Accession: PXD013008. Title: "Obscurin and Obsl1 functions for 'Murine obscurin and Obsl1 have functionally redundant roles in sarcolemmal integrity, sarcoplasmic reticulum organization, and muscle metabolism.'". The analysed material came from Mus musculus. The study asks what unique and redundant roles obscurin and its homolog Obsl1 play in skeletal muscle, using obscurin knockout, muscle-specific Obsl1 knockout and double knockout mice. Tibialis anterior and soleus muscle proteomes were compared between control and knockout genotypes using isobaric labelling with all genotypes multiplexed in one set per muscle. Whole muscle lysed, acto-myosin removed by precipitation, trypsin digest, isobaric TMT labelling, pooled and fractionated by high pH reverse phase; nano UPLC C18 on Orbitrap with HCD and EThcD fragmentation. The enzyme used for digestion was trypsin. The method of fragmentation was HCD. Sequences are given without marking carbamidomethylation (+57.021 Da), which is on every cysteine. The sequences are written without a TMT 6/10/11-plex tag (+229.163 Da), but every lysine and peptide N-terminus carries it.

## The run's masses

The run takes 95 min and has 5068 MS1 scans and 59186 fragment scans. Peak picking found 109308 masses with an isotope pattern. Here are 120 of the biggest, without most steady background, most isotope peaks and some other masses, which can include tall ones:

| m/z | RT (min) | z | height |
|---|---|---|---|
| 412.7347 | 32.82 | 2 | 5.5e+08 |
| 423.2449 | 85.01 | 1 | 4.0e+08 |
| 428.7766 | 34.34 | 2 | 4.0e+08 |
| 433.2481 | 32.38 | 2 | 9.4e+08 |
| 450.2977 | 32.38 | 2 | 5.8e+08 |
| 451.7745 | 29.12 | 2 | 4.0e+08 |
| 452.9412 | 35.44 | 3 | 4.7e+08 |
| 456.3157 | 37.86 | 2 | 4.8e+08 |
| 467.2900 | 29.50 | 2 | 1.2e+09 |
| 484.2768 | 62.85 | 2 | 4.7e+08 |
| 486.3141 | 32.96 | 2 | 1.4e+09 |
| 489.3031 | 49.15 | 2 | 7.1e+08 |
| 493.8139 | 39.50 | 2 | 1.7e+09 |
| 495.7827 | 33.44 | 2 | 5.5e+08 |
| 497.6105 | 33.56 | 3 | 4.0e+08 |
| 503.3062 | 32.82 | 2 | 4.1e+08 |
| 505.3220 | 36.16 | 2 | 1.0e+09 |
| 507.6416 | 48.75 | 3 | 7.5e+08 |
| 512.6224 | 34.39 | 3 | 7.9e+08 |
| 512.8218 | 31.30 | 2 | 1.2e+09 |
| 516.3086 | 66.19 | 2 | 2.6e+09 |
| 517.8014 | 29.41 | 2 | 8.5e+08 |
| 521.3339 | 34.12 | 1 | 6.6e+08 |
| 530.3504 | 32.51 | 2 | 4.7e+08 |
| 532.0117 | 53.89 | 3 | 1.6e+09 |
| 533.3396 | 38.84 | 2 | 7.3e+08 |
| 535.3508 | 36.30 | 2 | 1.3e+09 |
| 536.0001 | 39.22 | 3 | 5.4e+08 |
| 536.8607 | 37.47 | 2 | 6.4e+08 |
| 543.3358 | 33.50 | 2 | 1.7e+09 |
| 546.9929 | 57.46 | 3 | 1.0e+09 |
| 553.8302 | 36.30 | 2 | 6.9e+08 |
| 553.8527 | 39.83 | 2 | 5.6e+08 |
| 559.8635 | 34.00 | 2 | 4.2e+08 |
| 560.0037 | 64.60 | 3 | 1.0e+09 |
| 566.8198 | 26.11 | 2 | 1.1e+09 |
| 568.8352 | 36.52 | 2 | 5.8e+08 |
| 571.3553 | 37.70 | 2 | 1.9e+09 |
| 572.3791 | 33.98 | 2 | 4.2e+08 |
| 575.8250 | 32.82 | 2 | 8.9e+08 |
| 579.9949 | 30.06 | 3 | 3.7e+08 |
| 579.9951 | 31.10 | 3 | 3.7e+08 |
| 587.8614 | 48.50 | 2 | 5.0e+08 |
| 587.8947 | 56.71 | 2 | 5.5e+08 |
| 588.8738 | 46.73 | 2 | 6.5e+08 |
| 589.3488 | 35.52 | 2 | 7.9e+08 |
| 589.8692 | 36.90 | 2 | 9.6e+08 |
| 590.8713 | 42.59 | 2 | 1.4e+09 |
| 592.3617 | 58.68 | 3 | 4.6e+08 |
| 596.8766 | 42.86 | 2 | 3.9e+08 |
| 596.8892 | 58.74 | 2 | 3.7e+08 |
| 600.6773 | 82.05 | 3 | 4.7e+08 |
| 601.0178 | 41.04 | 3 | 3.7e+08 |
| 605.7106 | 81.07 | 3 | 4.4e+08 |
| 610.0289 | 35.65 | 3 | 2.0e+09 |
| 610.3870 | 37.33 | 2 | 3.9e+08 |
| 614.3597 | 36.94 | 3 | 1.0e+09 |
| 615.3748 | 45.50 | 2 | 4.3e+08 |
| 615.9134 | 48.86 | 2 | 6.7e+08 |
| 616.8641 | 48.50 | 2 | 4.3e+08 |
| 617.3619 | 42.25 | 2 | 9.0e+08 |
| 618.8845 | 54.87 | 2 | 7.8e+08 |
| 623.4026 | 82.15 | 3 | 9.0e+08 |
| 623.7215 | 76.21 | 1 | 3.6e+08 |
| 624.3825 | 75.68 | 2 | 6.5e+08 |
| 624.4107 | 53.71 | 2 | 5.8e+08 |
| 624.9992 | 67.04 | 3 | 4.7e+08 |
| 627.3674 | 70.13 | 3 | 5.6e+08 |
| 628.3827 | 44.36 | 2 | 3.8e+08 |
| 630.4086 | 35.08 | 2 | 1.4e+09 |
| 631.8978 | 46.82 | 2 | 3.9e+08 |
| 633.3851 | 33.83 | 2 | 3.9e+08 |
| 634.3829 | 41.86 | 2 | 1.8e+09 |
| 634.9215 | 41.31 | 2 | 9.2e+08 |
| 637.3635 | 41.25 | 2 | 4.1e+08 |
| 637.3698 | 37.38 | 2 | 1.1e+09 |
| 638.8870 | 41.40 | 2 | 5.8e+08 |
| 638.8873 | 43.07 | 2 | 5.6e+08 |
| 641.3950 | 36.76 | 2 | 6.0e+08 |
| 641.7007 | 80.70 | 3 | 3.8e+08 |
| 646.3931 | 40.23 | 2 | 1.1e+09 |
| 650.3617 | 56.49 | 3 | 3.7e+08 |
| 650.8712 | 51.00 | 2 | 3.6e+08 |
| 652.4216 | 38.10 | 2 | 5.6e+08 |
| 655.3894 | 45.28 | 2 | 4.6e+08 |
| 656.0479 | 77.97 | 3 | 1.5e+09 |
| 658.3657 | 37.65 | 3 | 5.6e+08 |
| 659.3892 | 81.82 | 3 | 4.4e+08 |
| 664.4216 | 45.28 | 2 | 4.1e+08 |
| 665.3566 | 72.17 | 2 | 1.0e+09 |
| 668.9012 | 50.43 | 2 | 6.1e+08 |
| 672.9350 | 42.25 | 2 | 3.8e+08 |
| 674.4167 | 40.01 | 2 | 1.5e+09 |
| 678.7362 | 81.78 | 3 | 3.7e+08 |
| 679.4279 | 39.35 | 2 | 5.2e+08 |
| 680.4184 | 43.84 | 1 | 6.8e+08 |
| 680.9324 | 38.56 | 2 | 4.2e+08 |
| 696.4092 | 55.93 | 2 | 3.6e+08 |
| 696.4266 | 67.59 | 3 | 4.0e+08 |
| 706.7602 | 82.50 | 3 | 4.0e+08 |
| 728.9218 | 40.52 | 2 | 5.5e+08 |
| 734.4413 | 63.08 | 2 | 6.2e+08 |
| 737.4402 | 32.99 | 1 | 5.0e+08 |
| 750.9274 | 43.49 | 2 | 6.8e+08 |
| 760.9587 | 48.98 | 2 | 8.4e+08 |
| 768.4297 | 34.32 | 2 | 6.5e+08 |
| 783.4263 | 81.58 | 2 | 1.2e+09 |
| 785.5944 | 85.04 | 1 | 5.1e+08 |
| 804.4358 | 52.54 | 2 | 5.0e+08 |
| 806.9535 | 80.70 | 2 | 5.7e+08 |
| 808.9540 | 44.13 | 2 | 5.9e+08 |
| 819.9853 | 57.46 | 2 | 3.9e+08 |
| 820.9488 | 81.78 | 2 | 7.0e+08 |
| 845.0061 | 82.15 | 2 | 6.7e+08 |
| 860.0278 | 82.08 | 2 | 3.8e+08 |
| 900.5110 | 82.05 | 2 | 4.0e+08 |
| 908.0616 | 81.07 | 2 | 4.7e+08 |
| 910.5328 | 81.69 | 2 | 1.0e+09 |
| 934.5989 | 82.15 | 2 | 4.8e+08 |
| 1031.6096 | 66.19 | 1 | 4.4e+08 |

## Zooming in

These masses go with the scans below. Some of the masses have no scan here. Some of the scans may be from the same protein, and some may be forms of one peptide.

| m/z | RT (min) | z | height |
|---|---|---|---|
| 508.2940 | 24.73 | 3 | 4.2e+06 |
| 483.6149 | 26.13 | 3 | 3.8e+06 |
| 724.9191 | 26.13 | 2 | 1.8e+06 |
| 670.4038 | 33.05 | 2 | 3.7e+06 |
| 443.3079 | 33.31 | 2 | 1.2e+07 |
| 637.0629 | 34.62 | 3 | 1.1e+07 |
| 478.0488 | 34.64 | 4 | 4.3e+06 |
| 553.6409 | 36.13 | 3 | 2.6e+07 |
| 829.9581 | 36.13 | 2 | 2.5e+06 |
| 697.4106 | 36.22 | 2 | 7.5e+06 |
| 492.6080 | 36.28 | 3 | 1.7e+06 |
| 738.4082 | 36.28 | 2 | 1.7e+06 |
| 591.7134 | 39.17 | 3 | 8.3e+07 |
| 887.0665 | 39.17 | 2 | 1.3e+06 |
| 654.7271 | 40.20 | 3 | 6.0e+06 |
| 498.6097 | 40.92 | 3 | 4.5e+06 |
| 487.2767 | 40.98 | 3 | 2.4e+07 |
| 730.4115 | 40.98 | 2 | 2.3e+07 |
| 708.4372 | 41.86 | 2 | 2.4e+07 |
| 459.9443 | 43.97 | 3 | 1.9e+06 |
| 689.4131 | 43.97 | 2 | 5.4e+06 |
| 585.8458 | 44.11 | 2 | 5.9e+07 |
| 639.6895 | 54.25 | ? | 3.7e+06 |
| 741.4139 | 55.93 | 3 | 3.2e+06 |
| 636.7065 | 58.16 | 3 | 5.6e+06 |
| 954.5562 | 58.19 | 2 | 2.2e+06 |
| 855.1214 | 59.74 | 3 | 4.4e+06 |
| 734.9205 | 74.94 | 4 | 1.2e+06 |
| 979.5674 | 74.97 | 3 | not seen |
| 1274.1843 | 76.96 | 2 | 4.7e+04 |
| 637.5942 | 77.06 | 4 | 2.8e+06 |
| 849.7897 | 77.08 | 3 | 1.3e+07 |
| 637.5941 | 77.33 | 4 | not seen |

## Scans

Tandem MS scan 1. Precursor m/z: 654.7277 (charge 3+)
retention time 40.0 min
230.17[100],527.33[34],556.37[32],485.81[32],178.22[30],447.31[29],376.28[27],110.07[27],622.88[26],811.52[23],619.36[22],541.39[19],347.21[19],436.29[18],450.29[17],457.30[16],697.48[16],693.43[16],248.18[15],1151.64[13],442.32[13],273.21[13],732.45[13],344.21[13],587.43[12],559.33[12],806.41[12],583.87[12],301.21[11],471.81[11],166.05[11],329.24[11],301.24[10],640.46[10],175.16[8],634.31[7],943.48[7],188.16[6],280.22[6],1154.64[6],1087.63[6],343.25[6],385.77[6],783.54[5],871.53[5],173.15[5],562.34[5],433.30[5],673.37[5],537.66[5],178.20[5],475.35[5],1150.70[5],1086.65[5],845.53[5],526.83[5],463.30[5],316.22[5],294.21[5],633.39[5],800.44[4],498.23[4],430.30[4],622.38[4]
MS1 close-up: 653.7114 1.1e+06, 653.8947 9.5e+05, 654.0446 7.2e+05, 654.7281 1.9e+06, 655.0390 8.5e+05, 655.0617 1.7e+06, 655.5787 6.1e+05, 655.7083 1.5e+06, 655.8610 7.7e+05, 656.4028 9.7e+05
Ion assignments: 376.28 y1 +K, 447.31 y2 +A, 562.34 y3 +D, 619.36 y4 +G, 732.45 y5 +L, 845.53 y6 +L, 587.43 b1 +K, 294.21 b1^2, 450.29 b4^2 +PNT, 485.81 b5^2 +A, 559.33 b6^2 +M[Oxidation], 633.39 parent-64^3, 230.17 cleaved tag
Candidate: KPNTAM[Oxidation]LLGDAK
Match probability: 99%
Source protein: NAD(P) transhydrogenase, mitochondrial (Nnt, Q61941)

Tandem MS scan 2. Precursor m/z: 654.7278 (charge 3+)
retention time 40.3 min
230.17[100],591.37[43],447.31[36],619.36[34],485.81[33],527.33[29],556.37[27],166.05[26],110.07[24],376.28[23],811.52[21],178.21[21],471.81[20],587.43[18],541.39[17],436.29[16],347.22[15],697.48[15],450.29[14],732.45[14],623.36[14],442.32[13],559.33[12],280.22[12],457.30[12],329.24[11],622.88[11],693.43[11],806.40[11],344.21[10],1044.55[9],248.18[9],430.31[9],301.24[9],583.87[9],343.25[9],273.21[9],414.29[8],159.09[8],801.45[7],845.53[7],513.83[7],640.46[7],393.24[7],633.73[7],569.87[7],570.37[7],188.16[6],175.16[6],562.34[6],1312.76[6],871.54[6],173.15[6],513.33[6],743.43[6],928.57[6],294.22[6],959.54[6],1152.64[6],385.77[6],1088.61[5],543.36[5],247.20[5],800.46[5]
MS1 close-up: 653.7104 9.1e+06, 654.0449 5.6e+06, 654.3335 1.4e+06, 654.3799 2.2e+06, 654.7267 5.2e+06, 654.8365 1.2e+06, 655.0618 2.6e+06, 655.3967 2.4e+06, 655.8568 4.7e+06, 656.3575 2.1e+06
Same precursor as scan 1 and at about the same time. The peaks in common include scan 1's b5^2, b6^2, y1, y2, y3, y4, y5 and y6.
Ion assignments: 376.28 y1 +K, 447.31 y2 +A, 562.34 y3 +D, 619.36 y4 +G, 732.45 y5 +L, 845.53 y6 +L, 587.43 b1 +K, 294.22 b1^2, 450.29 b4^2 +PNT, 485.81 b5^2 +A, 559.33 b6^2 +M[Oxidation], 928.57 y7-64, 230.17 cleaved tag
Candidate: KPNTAM[Oxidation]LLGDAK
Match probability: 99%
Source protein: NAD(P) transhydrogenase, mitochondrial (Nnt, Q61941)

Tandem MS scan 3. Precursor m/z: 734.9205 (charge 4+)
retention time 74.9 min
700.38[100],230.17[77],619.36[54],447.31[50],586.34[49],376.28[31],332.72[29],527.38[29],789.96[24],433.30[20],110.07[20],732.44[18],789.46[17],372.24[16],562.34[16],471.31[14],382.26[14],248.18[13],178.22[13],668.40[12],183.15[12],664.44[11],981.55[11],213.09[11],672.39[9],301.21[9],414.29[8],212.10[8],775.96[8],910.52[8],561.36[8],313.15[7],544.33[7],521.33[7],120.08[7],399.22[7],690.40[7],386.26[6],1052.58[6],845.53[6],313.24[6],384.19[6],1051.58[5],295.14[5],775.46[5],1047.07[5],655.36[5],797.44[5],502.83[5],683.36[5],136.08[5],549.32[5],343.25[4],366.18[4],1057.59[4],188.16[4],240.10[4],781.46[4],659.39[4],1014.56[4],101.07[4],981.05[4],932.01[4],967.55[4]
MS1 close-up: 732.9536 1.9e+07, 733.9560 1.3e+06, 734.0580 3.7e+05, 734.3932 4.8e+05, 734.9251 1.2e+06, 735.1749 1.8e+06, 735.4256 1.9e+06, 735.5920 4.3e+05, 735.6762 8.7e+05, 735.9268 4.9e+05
Compared with scan 2, this peptide measures about 974.49 Da heavier. Shared peaks include scan 2's y1, y2, y3, y4, y5 and y6.
Ion assignments: 376.28 y1 +K, 447.31 y2 +A, 562.34 y3 +D, 619.36 y4 +G, 732.44 y5 +L, 845.53 y6 +L, 301.21 b1 +A, 372.24 b2 +A, 471.31 b3 +V, 586.34 b4 +D, 700.38 b5 +N, 797.44 b6 +P, 910.52 b7 +I, 1057.59 b8 +F, 789.46 b10^2 +YK, 981.05 b14^2, 544.33 y3-18, 683.36 b5-17, 672.39 a5, 212.10 int(NP), 295.14 int(PNT-18), 313.15 int(PNT), 384.19 int(PNTA), 399.22 int(LLGD), 521.33 int(YK), 668.40 int(FYK), 120.08 immonium F, 136.08 immonium Y, 230.17 cleaved tag, 789.96 b10^2 M+1
Candidate: AAVDNPIFYKPNTAMLLGDAK
Match probability: 99%
Source protein: NAD(P) transhydrogenase, mitochondrial (Nnt, Q61941)

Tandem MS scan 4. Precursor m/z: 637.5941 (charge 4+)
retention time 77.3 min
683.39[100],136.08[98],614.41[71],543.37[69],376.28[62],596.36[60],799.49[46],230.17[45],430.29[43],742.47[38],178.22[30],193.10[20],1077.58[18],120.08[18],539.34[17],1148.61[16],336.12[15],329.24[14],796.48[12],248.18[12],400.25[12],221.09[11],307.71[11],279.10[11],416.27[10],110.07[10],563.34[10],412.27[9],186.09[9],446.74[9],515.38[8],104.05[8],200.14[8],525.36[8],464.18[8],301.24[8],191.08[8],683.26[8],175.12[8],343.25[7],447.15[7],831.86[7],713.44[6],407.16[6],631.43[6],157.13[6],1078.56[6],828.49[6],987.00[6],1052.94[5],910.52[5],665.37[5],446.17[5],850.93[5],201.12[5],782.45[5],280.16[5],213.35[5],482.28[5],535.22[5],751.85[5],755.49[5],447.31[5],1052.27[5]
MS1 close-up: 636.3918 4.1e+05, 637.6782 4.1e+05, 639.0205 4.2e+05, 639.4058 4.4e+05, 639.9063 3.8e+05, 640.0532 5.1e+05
Ion assignments: 376.28 y1 +K, 539.34 y2 +Y, 596.36 y3 +G, 683.39 y4 +S, 796.48 y5 +I, 910.52 y6 +N, 329.24 b1 +V, 430.29 b2 +T, 543.37 b3 +I, 614.41 b4 +A, 742.47 b5 +Q, 799.49 b6 +G, 1077.58 b8 +YD, 1148.61 b9 +A, 665.37 y4-18, 482.28 y7-18^2, 412.27 b2-18, 525.36 b3-18, 782.45 b6-17, 301.24 a1, 515.38 a3, 186.09 int(QG), 193.10 int(GY-28), 201.12 int(LS), 221.09 int(GY), 279.10 int(YD), 336.12 int(GYD), 104.05 immonium M, 136.08 immonium Y, 230.17 cleaved tag
Candidate: VTIAQGYDALSSMANISGYK
Match probability: 99%
Source protein: NAD(P) transhydrogenase, mitochondrial (Nnt, Q61941)

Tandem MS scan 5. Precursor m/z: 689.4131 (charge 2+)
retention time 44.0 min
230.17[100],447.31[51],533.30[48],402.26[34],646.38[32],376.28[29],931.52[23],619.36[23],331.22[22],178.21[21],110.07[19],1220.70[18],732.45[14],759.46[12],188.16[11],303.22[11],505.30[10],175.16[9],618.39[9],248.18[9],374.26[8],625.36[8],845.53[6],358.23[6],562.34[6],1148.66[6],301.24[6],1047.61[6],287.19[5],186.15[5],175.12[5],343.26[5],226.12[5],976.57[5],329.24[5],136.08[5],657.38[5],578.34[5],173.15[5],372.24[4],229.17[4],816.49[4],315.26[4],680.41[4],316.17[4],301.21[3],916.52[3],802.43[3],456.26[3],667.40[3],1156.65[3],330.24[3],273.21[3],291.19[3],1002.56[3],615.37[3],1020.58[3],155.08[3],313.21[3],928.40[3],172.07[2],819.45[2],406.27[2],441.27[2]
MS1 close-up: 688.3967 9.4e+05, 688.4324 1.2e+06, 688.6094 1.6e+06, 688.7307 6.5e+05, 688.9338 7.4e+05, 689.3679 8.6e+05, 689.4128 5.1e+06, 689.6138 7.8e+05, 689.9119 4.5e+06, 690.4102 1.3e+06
Compared with scan 3, this peptide measures about 1558.84 Da lighter. Recurring here: that scan's y1, y2, y3, y4, y5 and y6.
Ion assignments: 376.28 y1 +K, 447.31 y2 +A, 562.34 y3 +D, 619.36 y4 +G, 732.45 y5 +L, 845.53 y6 +L, 976.57 y7 +M, 1047.61 y8 +A, 331.22 b1 +T, 402.26 b2 +A, 533.30 b3 +M, 646.38 b4 +L, 759.46 b5 +L, 816.49 b6 +G, 931.52 b7 +D, 1002.56 b8 +A, 303.22 a1, 374.26 a2, 505.30 a3, 618.39 a4, 680.41 parent-18^2, 316.17 int(AML), 230.17 cleaved tag
Candidate: TAMLLGDAK
Match probability: 99%
Source protein: NAD(P) transhydrogenase, mitochondrial (Nnt, Q61941)

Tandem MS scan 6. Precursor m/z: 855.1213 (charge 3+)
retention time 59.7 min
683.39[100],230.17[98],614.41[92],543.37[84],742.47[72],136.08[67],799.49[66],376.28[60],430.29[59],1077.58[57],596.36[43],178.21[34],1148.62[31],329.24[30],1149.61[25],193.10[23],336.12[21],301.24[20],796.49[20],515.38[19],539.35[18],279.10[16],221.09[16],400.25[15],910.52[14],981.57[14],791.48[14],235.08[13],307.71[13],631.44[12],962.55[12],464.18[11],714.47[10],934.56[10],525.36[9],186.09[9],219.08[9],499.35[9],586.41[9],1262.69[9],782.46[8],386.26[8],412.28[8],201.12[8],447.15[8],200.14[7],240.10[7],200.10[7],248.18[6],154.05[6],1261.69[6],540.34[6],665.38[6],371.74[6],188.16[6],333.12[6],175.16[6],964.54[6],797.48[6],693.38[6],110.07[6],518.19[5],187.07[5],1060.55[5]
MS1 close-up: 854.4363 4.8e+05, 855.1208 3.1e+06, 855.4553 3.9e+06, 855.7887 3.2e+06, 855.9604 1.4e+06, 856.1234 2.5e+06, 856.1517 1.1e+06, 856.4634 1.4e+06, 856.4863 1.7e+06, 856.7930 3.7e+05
Relative to scan 4, this peptide measures about 15.99 Da heavier. The peaks in common include that scan's b8, b9, y1, y2, y3, y4, y5 and y6.
Ion assignments: 376.28 y1 +K, 539.35 y2 +Y, 596.36 y3 +G, 683.39 y4 +S, 796.49 y5 +I, 910.52 y6 +N, 981.57 y7 +A, 329.24 b1 +V, 430.29 b2 +T, 543.37 b3 +I, 614.41 b4 +A, 742.47 b5 +Q, 799.49 b6 +G, 962.55 b7 +Y, 1077.58 b8 +D, 1148.62 b9 +A, 1261.69 b10 +L, 665.38 y4-18, 964.54 y7-17, 412.28 b2-18, 525.36 b3-18, 782.46 b6-17, 1060.55 b8-17, 301.24 a1, 515.38 a3, 586.41 a4, 714.47 a5, 934.56 a7, 186.09 int(QG), 187.07 int(DA), 193.10 int(GY-28), 200.10 int(AQ), 201.12 int(LS), 219.08 int(M[Oxidation]A), 221.09 int(GY), 235.08 int(SM[Oxidation]), 279.10 int(YD), 333.12 int(M[Oxidation]AN), 336.12 int(GYD), 464.18 int(QGYD), 136.08 immonium Y, 230.17 cleaved tag, 1262.69 b10 M+1
Candidate: VTIAQGYDALSSM[Oxidation]ANISGYK
Match probability: 99%
Source protein: NAD(P) transhydrogenase, mitochondrial (Nnt, Q61941)

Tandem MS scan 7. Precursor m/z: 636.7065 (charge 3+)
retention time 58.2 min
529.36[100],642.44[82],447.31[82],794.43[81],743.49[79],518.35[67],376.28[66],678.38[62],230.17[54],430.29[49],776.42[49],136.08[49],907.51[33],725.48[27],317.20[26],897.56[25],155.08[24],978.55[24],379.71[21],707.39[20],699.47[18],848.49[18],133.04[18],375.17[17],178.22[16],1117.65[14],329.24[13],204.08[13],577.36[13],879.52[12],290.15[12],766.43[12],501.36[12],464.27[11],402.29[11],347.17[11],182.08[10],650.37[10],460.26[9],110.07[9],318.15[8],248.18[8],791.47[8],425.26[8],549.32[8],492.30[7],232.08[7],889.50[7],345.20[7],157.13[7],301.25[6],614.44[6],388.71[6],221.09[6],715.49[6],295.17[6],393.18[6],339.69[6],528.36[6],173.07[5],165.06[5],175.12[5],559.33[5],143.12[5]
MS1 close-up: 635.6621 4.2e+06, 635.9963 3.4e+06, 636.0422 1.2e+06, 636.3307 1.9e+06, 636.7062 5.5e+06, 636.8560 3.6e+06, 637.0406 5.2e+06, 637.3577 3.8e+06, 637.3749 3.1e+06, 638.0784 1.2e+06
Ion assignments: 376.28 y1 +K, 447.31 y2 +A, 518.35 y3 +A, 678.38 y4 +C, 339.69 y4^2, 791.47 y5 +L, 848.49 y6 +G, 317.20 b1 +S, 430.29 b2 +I, 529.36 b3 +V, 642.44 b4 +I, 743.49 b5 +T, 897.56 b7 +PG, 1117.65 b9 +YG, 725.48 b5-18, 402.29 a2, 501.36 a3, 614.44 a4, 715.49 a5, 155.08 int(PG), 204.08 int(CA-28), 221.09 int(GY), 232.08 int(CA), 318.15 int(PGY), 375.17 int(PGYG), 133.04 immonium C(cam), 136.08 immonium Y, 230.17 cleaved tag
Candidate: SIVITPGYGLCAAK
Match probability: 99%
Source protein: NAD(P) transhydrogenase, mitochondrial (Nnt, Q61941)

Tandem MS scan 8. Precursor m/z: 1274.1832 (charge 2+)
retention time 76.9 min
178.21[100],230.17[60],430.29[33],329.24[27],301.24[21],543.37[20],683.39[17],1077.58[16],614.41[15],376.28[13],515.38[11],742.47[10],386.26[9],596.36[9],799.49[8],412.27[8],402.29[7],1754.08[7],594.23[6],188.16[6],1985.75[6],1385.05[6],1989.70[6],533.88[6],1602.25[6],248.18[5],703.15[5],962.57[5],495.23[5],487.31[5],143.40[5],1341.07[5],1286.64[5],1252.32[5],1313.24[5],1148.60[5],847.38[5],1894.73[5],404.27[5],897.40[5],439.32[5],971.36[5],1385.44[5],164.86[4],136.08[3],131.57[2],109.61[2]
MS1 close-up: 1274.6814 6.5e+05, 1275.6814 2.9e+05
Same neutral mass as scan 4, in a different charge state and at about the same time. Shared peaks include scan 4's b3, b4, b5, b6, b8, y1, y3 and y4.
Ion assignments: 376.28 y1 +K, 596.36 y3 +GY, 683.39 y4 +S, 329.24 b1 +V, 430.29 b2 +T, 543.37 b3 +I, 614.41 b4 +A, 742.47 b5 +Q, 799.49 b6 +G, 1077.58 b8 +YD, 412.27 b2-18, 301.24 a1, 402.29 a2, 515.38 a3, 136.08 immonium Y, 230.17 cleaved tag
Candidate: VTIAQGYDALSSMANISGYK
Match probability: 99%
Source protein: NAD(P) transhydrogenase, mitochondrial (Nnt, Q61941)

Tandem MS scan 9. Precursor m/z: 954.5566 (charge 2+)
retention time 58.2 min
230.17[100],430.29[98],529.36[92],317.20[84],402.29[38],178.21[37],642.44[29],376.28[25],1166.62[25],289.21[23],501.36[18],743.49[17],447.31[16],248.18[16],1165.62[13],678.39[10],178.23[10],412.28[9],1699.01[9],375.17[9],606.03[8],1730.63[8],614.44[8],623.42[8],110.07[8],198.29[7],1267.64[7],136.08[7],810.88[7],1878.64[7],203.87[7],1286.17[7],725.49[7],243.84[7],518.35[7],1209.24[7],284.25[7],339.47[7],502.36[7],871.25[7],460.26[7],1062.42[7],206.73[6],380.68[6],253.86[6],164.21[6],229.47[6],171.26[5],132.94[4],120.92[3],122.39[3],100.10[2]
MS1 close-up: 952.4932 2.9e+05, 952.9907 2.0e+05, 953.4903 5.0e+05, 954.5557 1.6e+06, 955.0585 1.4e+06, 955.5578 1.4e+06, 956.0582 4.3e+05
Same neutral mass as scan 7, in a different charge state and at about the same time. Shared peaks include that scan's b2, b3, b4, b5, y1, y2, y3 and y4.
Ion assignments: 376.28 y1 +K, 447.31 y2 +A, 518.35 y3 +A, 678.39 y4 +C, 1165.62 y9, 317.20 b1 +S, 430.29 b2 +I, 529.36 b3 +V, 642.44 b4 +I, 743.49 b5 +T, 412.28 b2-18, 289.21 a1, 402.29 a2, 501.36 a3, 614.44 a4, 375.17 int(PGYG), 136.08 immonium Y, 230.17 cleaved tag
Candidate: SIVITPGYGLCAAK
Match probability: 99%
Source protein: NAD(P) transhydrogenase, mitochondrial (Nnt, Q61941)

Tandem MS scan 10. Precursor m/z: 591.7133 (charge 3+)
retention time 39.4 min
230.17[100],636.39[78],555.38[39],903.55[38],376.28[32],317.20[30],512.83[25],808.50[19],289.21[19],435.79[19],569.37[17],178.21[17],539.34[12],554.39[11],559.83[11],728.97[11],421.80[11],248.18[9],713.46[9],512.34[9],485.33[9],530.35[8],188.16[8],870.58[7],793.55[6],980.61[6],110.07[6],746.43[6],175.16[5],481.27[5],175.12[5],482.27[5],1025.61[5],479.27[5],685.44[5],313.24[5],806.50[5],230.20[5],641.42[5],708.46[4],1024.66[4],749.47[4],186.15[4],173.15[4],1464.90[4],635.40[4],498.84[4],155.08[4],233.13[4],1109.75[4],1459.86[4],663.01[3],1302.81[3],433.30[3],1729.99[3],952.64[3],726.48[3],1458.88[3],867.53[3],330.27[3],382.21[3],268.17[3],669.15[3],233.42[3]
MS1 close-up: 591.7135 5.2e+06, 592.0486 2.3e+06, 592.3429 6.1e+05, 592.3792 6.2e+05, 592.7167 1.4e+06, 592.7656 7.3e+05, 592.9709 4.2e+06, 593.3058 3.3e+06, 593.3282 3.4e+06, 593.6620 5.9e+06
Ion assignments: 376.28 y1 +K, 539.34 y2 +Y, 636.39 y3 +P, 749.47 y4 +I, 806.50 y5 +G, 903.55 y6 +P, 728.97 y9^2 +PVK, 317.20 b1 +S, 870.58 b4 +PVK, 435.79 b4^2, 1024.66 b6 +PG, 512.83 b6^2, 569.37 b7^2 +I, 289.21 a1, 485.33 a3, 155.08 int(PG), 268.17 int(PGI), 554.39 int(PVK), 708.46 int(PVKPG), 230.17 cleaved tag
Candidate: SPVKPGIPYK
Match probability: 99%
Source protein: NAD(P) transhydrogenase, mitochondrial (Nnt, Q61941)

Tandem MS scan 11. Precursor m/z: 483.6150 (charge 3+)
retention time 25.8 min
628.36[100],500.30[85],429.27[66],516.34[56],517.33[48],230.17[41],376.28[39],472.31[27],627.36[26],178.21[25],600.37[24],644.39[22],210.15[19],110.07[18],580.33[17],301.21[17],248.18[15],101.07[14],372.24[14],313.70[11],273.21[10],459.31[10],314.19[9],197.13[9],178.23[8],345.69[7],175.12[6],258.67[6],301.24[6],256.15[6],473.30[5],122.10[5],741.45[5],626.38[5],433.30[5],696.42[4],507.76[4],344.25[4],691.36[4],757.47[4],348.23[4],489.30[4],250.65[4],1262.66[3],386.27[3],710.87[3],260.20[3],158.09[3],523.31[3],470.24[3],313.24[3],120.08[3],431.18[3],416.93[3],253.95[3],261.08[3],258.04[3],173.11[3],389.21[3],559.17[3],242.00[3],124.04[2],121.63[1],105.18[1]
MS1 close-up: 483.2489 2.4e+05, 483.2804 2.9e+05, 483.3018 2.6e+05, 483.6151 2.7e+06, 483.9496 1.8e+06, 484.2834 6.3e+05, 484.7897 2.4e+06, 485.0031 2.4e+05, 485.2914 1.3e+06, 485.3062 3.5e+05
Ion assignments: 376.28 y1 +K, 523.31 y2 +M[Oxidation], 580.33 y3 +G, 301.21 b1 +A, 372.24 b2 +A, 429.27 b3 +G, 500.30 b4 +A, 628.36 b5 +Q, 741.45 b6 +I, 459.31 y2-64, 516.34 y3-64, 644.39 y4-64, 691.36 y4-17, 757.47 y5-64, 273.21 a1, 344.25 a2, 472.31 a4, 600.37 a5, 101.07 immonium Q, 230.17 cleaved tag
Candidate: AAGAQIQGM[Oxidation]K
Match probability: 99%
Source protein: NAD(P) transhydrogenase, mitochondrial (Nnt, Q61941)

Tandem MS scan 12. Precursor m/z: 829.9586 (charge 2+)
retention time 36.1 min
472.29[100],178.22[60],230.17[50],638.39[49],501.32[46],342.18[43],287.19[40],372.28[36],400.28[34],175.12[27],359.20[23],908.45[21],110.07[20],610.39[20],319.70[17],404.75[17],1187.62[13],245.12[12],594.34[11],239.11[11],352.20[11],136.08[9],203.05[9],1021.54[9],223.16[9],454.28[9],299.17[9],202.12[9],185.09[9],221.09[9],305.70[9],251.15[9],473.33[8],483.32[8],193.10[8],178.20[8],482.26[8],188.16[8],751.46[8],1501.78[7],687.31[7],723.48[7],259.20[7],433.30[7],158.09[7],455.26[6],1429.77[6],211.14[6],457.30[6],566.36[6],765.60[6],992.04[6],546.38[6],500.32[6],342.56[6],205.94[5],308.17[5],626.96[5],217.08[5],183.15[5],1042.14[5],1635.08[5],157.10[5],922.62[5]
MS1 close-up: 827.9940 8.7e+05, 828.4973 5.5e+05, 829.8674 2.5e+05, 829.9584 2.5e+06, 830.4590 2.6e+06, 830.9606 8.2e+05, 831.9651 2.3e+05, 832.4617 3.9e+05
Ion assignments: 175.12 y1 +R, 359.20 y3 +PS, 472.29 y4 +L, 908.45 y8, 1021.54 y9 +I, 287.19 b1 +G, 400.28 b2 +I, 501.32 b3 +T, 638.39 b4 +H, 751.46 b5 +I, 404.75 b6^2 +G, 1187.62 b9 +YTD, 158.09 y1-17, 245.12 y2-17, 342.18 y3-17, 454.28 y4-18, 455.26 y4-17, 483.32 b3-18, 259.20 a1, 372.28 a2, 473.33 a3, 610.39 a4, 723.48 a5, 157.10 int(PS-28), 183.15 int(LP-28), 185.09 int(PS), 193.10 int(GY-28), 211.14 int(LP), 217.08 int(TD), 221.09 int(GY), 223.16 int(HI-28), 239.11 int(TH), 251.15 int(HI), 308.17 int(HIG), 352.20 int(ITH), 110.07 immonium H, 136.08 immonium Y, 230.17 cleaved tag
Candidate: GITHIGYTDLPSR
Match probability: 99%
Source protein: NAD(P) transhydrogenase, mitochondrial (Nnt, Q61941)

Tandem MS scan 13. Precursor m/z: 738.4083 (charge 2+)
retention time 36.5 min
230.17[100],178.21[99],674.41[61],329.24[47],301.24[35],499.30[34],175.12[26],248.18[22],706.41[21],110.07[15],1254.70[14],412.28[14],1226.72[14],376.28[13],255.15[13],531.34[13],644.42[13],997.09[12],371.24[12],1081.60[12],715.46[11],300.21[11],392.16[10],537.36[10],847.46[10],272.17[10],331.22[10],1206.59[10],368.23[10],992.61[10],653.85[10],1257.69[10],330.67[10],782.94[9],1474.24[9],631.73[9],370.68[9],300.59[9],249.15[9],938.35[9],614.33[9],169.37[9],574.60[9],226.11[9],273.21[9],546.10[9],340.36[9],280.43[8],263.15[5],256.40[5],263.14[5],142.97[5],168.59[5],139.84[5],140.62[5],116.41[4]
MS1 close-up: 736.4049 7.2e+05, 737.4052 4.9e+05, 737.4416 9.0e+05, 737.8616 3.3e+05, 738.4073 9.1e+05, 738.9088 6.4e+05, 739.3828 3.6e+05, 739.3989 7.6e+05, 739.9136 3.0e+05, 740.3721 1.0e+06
Ion assignments: 175.12 y1 +R, 272.17 y2 +P, 371.24 y3 +V, 499.30 y4 +Q, 614.33 y5 +D, 331.22 b1 +T, 531.34 b3 +TV, 644.42 b4 +L, 715.46 b5 +A, 255.15 y2-17, 1081.60 y10-64, 706.41 parent-64^2, 230.17 cleaved tag
Candidate: TTVLAM[Oxidation]DQVPR
Match probability: 99%
Source protein: NAD(P) transhydrogenase, mitochondrial (Nnt, Q61941)

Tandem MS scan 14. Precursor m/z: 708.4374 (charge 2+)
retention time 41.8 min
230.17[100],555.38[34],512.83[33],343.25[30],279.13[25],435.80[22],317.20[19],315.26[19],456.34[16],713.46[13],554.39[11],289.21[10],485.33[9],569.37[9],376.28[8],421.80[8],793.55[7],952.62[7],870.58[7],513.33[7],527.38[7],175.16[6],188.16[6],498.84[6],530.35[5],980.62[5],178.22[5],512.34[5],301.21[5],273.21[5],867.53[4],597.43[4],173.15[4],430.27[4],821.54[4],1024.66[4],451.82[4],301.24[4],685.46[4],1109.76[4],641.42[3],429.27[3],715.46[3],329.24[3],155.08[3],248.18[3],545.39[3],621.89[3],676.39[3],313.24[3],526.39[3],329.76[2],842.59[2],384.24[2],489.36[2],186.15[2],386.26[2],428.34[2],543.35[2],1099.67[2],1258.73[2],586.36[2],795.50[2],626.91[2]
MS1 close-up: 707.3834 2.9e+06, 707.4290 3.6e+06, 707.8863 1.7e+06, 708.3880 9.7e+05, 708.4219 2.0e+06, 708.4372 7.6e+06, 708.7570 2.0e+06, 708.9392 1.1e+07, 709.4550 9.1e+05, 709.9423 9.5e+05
Against scan 10, this peptide measures about 357.26 Da lighter. The peaks in common include scan 10's b1, b4, b4^2, b6, b6^2 and b7^2. Moved by the same mass: that scan's y3 to 279.13 (y2 here).
Ion assignments: 279.13 y2 +PY, 1099.67 y8, 317.20 b1 +S, 513.33 b3 +PV, 870.58 b4 +K, 435.80 b4^2, 1024.66 b6 +PG, 512.83 b6^2, 569.37 b7^2 +I, 289.21 a1, 386.26 a2, 485.33 a3, 842.59 a4, 554.39 int(PVK), 230.17 cleaved tag
Candidate: SPVKPGIPY
Match probability: 90%
Source protein: NAD(P) transhydrogenase, mitochondrial (Nnt, Q61941)

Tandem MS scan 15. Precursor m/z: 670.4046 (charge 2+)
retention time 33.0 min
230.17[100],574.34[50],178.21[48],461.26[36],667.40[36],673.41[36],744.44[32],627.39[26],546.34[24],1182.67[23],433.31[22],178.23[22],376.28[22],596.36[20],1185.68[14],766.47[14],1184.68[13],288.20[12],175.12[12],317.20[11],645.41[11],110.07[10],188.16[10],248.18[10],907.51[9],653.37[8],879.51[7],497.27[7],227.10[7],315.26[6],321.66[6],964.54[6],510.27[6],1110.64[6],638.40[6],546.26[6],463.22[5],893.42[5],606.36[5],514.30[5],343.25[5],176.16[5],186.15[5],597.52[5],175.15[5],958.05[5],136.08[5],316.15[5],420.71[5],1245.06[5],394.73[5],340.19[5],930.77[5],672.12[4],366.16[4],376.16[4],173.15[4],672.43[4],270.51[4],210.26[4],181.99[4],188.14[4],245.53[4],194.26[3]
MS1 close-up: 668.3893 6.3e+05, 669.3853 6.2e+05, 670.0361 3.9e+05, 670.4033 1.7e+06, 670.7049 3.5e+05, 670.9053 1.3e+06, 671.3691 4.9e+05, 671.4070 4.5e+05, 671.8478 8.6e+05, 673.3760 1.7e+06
Ion assignments: 376.28 y1 +K, 596.36 y3 +YG, 667.40 y4 +A, 766.47 y5 +V, 317.20 b1 +S, 461.26 b3 +GS, 574.34 b4 +L, 673.41 b5 +V, 744.44 b6 +A, 907.51 b7 +Y, 964.54 b8 +G, 546.34 a4, 645.41 a5, 879.51 a7, 136.08 immonium Y, 230.17 cleaved tag
Candidate: SGSLVAYGK
Match probability: 99%
Source protein: NAD(P) transhydrogenase, mitochondrial (Nnt, Q61941)

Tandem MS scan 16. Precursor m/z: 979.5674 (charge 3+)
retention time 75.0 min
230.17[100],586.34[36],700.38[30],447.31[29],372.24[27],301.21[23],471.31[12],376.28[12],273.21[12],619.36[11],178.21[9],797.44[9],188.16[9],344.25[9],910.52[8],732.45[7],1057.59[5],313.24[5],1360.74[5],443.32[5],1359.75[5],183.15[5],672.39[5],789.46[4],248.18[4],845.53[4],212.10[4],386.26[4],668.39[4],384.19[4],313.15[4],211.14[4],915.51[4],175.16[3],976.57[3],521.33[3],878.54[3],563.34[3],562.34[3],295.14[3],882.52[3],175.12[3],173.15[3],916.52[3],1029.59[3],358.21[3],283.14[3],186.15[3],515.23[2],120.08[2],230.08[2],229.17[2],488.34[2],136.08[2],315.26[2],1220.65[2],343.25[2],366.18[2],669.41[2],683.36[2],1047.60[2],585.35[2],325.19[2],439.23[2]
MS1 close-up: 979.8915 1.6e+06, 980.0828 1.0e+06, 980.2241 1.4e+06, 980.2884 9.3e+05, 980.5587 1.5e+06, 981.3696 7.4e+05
Same neutral mass as scan 3, at another charge and at about the same time. The peaks in common include that scan's b8, b10^2, y1, y2, y3, y4, y5 and y6.
Ion assignments: 376.28 y1 +K, 447.31 y2 +A, 562.34 y3 +D, 619.36 y4 +G, 732.45 y5 +L, 845.53 y6 +L, 976.57 y7 +M, 1359.75 y11, 301.21 b1 +A, 372.24 b2 +A, 471.31 b3 +V, 586.34 b4 +D, 700.38 b5 +N, 797.44 b6 +P, 910.52 b7 +I, 1057.59 b8 +F, 1220.65 b9 +Y, 789.46 b10^2 +K, 358.21 y5-17^2, 1029.59 y8-18, 683.36 b5-17, 273.21 a1, 344.25 a2, 443.32 a3, 672.39 a5, 882.52 a7, 183.15 int(PI-28), 211.14 int(PI), 212.10 int(NP), 230.08 int(DN), 295.14 int(PNT-18), 313.15 int(PNT), 325.19 int(NPI), 384.19 int(PNTA), 515.23 int(PNTAM), 521.33 int(YK), 668.39 int(FYK), 120.08 immonium F, 136.08 immonium Y, 230.17 cleaved tag
Candidate: AAVDNPIFYKPNTAMLLGDAK
Match probability: 90%
Source protein: NAD(P) transhydrogenase, mitochondrial (Nnt, Q61941)

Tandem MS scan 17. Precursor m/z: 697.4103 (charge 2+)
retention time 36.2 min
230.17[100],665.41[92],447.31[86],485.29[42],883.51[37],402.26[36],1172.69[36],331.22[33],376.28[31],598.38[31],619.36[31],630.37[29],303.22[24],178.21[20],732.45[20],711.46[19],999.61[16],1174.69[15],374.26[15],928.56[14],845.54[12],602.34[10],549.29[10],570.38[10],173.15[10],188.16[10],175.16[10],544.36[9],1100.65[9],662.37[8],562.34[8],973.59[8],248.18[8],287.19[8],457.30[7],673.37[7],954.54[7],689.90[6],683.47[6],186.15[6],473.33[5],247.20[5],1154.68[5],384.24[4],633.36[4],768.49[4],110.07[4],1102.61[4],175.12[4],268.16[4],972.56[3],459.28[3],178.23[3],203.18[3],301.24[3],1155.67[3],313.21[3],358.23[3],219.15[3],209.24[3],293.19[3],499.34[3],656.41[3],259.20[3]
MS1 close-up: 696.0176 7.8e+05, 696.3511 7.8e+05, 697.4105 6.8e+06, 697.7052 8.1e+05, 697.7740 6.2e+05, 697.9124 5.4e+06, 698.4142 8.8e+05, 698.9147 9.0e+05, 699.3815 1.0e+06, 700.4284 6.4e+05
Compared with scan 5, this peptide measures about 15.99 Da heavier. Recurring here: that scan's b1, b2, y1, y2, y3, y4, y5 and y6. Shifted by that mass: that scan's b3 to 549.29, b4 to 662.37.
Ion assignments: 376.28 y1 +K, 447.31 y2 +A, 562.34 y3 +D, 619.36 y4 +G, 732.45 y5 +L, 845.54 y6 +L, 331.22 b1 +T, 402.26 b2 +A, 549.29 b3 +M[Oxidation], 662.37 b4 +L, 602.34 y4-17, 999.61 y8-64, 384.24 b2-18, 485.29 b3-64, 598.38 b4-64, 711.46 b5-64, 768.49 b6-64, 883.51 b7-64, 303.22 a1, 374.26 a2, 665.41 parent-64^2, 230.17 cleaved tag
Candidate: TAM[Oxidation]LLGDAK
Match probability: 99%
Source protein: NAD(P) transhydrogenase, mitochondrial (Nnt, Q61941)

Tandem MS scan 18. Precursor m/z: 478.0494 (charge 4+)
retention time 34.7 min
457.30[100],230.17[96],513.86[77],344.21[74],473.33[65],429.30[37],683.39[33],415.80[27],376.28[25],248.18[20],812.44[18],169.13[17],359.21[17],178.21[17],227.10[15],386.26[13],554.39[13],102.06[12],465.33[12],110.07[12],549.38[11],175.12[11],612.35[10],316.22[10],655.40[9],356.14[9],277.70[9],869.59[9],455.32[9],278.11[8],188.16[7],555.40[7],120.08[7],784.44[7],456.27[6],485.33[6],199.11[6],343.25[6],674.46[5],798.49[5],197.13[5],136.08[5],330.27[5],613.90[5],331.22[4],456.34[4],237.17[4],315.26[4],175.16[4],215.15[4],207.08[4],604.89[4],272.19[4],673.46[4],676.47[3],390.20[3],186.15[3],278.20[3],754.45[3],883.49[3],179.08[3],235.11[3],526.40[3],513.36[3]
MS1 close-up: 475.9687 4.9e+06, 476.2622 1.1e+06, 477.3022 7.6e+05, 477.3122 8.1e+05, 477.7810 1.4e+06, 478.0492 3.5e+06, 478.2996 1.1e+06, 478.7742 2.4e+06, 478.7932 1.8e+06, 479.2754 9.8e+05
Ion assignments: 376.28 y1 +K, 473.33 y2 +P, 237.17 y2^2, 415.80 y3^2 +K, 465.33 y4^2 +V, 513.86 y5^2 +P, 549.38 y6^2 +A, 613.90 y7^2 +E, 344.21 b1 +N, 457.30 b2 +I, 683.39 b4 +PE, 812.44 b5 +E, 455.32 y2-18, 604.89 y7-18^2, 316.22 a1, 429.30 a2, 784.44 a5, 169.13 int(PV-28), 197.13 int(PV), 199.11 int(PE-28), 227.10 int(PE), 356.14 int(PEE), 554.39 int(PVK), 102.06 immonium E, 230.17 cleaved tag
Candidate: NIPEEAPVKPK
Match probability: 99%
Source protein: NAD(P) transhydrogenase, mitochondrial (Nnt, Q61941)

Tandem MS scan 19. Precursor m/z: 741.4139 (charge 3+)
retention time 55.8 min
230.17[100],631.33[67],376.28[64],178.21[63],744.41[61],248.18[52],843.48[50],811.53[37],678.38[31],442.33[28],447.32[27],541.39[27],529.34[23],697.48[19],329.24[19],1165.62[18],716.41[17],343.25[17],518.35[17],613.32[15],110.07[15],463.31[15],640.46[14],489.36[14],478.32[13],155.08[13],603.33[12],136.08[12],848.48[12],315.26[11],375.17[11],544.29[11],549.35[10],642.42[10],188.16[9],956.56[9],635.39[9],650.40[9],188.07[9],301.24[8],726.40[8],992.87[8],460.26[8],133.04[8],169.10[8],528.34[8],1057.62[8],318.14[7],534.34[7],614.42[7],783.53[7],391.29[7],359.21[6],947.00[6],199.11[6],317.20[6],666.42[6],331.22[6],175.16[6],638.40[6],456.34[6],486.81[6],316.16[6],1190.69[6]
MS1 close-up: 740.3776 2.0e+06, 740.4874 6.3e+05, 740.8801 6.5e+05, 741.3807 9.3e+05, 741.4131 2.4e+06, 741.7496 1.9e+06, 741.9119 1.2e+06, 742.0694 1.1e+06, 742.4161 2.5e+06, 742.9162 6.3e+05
Compared with scan 9, the neutral mass is about 314.12 Da heavier. The peaks in common include scan 9's y1, y2, y3, y4 and y9. Moved by the same mass: scan 9's b1 to 631.33 (b4 here), b2 to 744.41 (b5 here), b3 to 843.48 (b6 here), b4 to 956.56 (b7 here), b5 to 1057.62 (b8 here).
Ion assignments: 376.28 y1 +K, 447.32 y2 +A, 518.35 y3 +A, 678.38 y4 +C, 848.48 y6 +GL, 1165.62 y9 +PGY, 359.21 b1 +E, 544.29 b3 +AN, 631.33 b4 +S, 744.41 b5 +I, 843.48 b6 +V, 956.56 b7 +I, 1057.62 b8 +T, 613.32 b4-18, 726.40 b5-18, 331.22 a1, 603.33 a4, 716.41 a5, 318.14 int(PGY), 375.17 int(PGYG), 133.04 immonium C(cam), 136.08 immonium Y, 230.17 cleaved tag
Candidate: EANSIVITPGYGLCAAK
Match probability: 99%
Source protein: NAD(P) transhydrogenase, mitochondrial (Nnt, Q61941)

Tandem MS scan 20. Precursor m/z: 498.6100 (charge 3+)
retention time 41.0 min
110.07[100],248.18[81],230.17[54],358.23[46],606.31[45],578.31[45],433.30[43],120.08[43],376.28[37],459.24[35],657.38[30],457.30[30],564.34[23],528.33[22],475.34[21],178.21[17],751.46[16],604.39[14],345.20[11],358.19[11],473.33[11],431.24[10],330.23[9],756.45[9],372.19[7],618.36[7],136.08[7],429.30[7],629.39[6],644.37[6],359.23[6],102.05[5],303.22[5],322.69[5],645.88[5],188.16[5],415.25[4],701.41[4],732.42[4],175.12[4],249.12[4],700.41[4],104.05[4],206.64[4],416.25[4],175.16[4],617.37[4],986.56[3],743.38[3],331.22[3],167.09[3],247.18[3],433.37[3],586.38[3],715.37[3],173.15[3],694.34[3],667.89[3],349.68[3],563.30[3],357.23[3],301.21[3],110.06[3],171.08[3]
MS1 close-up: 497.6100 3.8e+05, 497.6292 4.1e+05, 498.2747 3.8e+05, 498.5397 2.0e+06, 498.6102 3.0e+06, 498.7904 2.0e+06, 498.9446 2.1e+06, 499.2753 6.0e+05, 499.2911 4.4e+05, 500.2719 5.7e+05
Ion assignments: 376.28 y1 +K, 475.34 y2 +V, 604.39 y3 +E, 751.46 y4 +F, 345.20 b1 +D, 459.24 b2 +N, 606.31 b3 +F, 372.19 b4^2 +H, 586.38 y3-18, 431.24 a2, 578.31 a3, 102.05 immonium E, 110.07 immonium H, 120.08 immonium F, 230.17 cleaved tag
Candidate: DNFHFEVK
Match probability: 99%
Source protein: NAD(P) transhydrogenase, mitochondrial (Nnt, Q61941)

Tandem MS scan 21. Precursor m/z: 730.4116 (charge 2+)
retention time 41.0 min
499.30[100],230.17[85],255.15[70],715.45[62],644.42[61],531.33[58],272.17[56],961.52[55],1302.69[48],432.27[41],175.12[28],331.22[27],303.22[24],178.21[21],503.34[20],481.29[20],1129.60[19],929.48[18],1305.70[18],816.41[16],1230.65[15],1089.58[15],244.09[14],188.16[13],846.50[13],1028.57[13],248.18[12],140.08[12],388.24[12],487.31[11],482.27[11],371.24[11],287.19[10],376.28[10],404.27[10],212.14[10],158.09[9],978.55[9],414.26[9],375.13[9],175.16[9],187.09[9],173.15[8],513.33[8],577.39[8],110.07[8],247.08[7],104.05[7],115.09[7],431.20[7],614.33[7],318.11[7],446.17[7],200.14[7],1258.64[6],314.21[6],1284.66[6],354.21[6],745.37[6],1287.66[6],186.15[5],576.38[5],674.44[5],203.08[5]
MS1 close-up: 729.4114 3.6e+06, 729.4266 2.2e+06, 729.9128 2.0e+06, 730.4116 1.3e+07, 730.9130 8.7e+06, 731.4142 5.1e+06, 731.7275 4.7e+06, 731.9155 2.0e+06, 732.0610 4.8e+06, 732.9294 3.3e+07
Relative to scan 13, the neutral mass is about 15.99 Da lighter. The peaks in common include that scan's b3, b4, b5, y1, y2, y3, y4 and y5.
Ion assignments: 175.12 y1 +R, 272.17 y2 +P, 371.24 y3 +V, 499.30 y4 +Q, 614.33 y5 +D, 745.37 y6 +M, 816.41 y7 +A, 929.48 y8 +L, 1129.60 y10 +TV, 331.22 b1 +T, 432.27 b2 +T, 531.33 b3 +V, 644.42 b4 +L, 715.45 b5 +A, 846.50 b6 +M, 961.52 b7 +D, 1089.58 b8 +Q, 158.09 y1-17, 255.15 y2-17, 354.21 y3-17, 481.29 y4-18, 482.27 y4-17, 414.26 b2-18, 513.33 b3-18, 303.22 a1, 404.27 a2, 503.34 a3, 203.08 int(AM), 244.09 int(DQ), 247.08 int(MD), 314.21 int(TVL), 318.11 int(AMD), 375.13 int(MDQ), 431.20 int(LAMD), 446.17 int(AMDQ), 104.05 immonium M, 230.17 cleaved tag
Candidate: TTVLAMDQVPR
Match probability: 99%
Source protein: NAD(P) transhydrogenase, mitochondrial (Nnt, Q61941)

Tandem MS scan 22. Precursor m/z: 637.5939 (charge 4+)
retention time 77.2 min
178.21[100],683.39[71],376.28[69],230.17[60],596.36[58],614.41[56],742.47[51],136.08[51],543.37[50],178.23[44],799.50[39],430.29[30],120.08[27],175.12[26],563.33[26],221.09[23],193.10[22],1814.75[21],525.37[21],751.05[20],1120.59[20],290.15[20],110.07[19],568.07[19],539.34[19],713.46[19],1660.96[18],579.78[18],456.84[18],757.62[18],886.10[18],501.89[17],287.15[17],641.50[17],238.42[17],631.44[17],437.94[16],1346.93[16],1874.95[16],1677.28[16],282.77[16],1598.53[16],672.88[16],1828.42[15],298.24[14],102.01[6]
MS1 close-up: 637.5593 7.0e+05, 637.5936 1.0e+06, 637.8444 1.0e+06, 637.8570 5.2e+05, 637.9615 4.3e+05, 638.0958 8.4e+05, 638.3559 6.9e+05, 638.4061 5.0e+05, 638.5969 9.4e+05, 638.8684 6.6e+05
The same precursor as scan 4 and at about the same time. Shared peaks include scan 4's b2, b3, b4, b5, y1, y2, y3 and y4.
Ion assignments: 376.28 y1 +K, 539.34 y2 +Y, 596.36 y3 +G, 683.39 y4 +S, 430.29 b2 +VT, 543.37 b3 +I, 614.41 b4 +A, 742.47 b5 +Q, 525.37 b3-18, 136.08 immonium Y, 230.17 cleaved tag
Candidate: VTIAQGYDALSSMANISGYK
Match probability: 90%
Source protein: NAD(P) transhydrogenase, mitochondrial (Nnt, Q61941)

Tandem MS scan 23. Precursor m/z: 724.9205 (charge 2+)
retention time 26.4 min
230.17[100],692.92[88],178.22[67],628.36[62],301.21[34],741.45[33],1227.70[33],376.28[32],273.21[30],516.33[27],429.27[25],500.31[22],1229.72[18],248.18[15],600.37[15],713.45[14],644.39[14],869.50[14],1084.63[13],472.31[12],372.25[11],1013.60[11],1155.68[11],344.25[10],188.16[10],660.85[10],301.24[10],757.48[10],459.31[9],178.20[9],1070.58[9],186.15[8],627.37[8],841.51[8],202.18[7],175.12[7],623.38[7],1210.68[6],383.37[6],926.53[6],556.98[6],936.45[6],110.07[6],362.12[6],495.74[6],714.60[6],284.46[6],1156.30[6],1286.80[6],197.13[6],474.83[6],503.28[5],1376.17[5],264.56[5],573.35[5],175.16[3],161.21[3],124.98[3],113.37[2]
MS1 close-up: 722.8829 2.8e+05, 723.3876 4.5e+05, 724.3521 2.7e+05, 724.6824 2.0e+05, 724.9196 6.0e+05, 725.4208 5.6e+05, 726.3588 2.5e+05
The same neutral mass as scan 11, at another charge. The peaks in common include scan 11's b1, b2, b3, b4, b5, b6 and y1.
Ion assignments: 376.28 y1 +K, 301.21 b1 +A, 372.25 b2 +A, 429.27 b3 +G, 500.31 b4 +A, 628.36 b5 +Q, 741.45 b6 +I, 869.50 b7 +Q, 926.53 b8 +G, 459.31 y2-64, 516.33 y3-64, 644.39 y4-64, 757.48 y5-64, 1013.60 y8-64, 1084.63 y9-64, 273.21 a1, 344.25 a2, 472.31 a4, 600.37 a5, 713.45 a6, 841.51 a7, 692.92 parent-64^2, 230.17 cleaved tag
Candidate: AAGAQIQGM[Oxidation]K
Match probability: 99%
Source protein: NAD(P) transhydrogenase, mitochondrial (Nnt, Q61941)

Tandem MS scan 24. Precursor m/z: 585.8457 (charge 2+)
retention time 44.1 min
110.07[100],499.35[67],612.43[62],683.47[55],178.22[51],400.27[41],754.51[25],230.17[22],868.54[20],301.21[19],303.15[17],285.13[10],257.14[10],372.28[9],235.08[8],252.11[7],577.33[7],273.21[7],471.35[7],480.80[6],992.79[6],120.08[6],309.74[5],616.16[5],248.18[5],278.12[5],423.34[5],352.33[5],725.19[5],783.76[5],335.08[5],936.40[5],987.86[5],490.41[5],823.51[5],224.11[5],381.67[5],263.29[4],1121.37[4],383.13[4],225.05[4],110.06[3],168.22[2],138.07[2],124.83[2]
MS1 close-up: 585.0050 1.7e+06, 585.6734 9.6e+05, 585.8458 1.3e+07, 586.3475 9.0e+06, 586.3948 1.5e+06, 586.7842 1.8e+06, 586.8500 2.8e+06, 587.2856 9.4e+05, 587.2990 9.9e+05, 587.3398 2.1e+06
Ion assignments: 303.15 y2 +HF, 301.21 b1 +A, 400.27 b2 +V, 499.35 b3 +V, 612.43 b4 +L, 683.47 b5 +A, 754.51 b6 +A, 868.54 b7 +N, 285.13 y2-18, 273.21 a1, 372.28 a2, 471.35 a3, 577.33 parent-17^2, 224.11 int(NH-28), 252.11 int(NH), 110.07 immonium H, 120.08 immonium F, 230.17 cleaved tag
Candidate: AVVLAANHF
Match probability: 99%
Source protein: NAD(P) transhydrogenase, mitochondrial (Nnt, Q61941)

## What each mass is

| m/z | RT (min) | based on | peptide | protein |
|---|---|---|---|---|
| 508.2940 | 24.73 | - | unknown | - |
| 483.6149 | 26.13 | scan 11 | AAGAQIQGM[Oxidation]K | Nnt |
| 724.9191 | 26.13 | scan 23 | AAGAQIQGM[Oxidation]K | Nnt |
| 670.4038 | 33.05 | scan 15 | SGSLVAYGK | Nnt |
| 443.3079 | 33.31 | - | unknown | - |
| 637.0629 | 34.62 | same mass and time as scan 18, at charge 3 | NIPEEAPVKPK | Nnt |
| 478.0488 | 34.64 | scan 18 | NIPEEAPVKPK | Nnt |
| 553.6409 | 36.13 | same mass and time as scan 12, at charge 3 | GITHIGYTDLPSR | Nnt |
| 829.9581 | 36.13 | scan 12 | GITHIGYTDLPSR | Nnt |
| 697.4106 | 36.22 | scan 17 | TAM[Oxidation]LLGDAK | Nnt |
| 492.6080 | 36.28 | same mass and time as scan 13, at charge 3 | TTVLAM[Oxidation]DQVPR | Nnt |
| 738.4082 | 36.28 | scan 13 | TTVLAM[Oxidation]DQVPR | Nnt |
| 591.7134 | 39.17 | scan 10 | SPVKPGIPYK | Nnt |
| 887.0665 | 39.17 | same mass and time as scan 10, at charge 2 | SPVKPGIPYK | Nnt |
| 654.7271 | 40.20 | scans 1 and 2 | KPNTAM[Oxidation]LLGDAK | Nnt |
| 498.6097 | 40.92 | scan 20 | DNFHFEVK | Nnt |
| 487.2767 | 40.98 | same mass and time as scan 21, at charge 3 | TTVLAMDQVPR | Nnt |
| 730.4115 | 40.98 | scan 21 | TTVLAMDQVPR | Nnt |
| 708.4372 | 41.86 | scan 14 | SPVKPGIPY | Nnt |
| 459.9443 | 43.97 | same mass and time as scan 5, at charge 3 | TAMLLGDAK | Nnt |
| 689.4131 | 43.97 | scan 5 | TAMLLGDAK | Nnt |
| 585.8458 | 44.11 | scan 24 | AVVLAANHF | Nnt |
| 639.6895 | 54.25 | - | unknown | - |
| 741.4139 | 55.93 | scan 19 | EANSIVITPGYGLCAAK | Nnt |
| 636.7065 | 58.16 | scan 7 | SIVITPGYGLCAAK | Nnt |
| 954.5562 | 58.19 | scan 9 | SIVITPGYGLCAAK | Nnt |
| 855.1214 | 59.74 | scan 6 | VTIAQGYDALSSM[Oxidation]ANISGYK | Nnt |
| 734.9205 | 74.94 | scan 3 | AAVDNPIFYKPNTAMLLGDAK | Nnt |
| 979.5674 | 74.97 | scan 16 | AAVDNPIFYKPNTAMLLGDAK | Nnt |
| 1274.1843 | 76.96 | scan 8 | VTIAQGYDALSSMANISGYK | Nnt |
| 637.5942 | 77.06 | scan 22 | VTIAQGYDALSSMANISGYK | Nnt |
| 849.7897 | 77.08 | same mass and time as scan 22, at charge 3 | VTIAQGYDALSSMANISGYK | Nnt |
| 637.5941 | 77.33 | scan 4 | VTIAQGYDALSSMANISGYK | Nnt |

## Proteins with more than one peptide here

- Scans 1, 2, 3, 4, 5, 6, 7, 8, 9, 10, 11, 12, 13, 14, 15, 16, 17, 18, 19, 20, 21, 22, 23 and 24: 15 peptides of NAD(P) transhydrogenase, mitochondrial (Nnt, Q61941). These scans cover residues 46-55, 108-117, 172-211, 367-379, 404-411, 443-453, 754-762, 923-939 and 1050-1070 of its 1086 residues.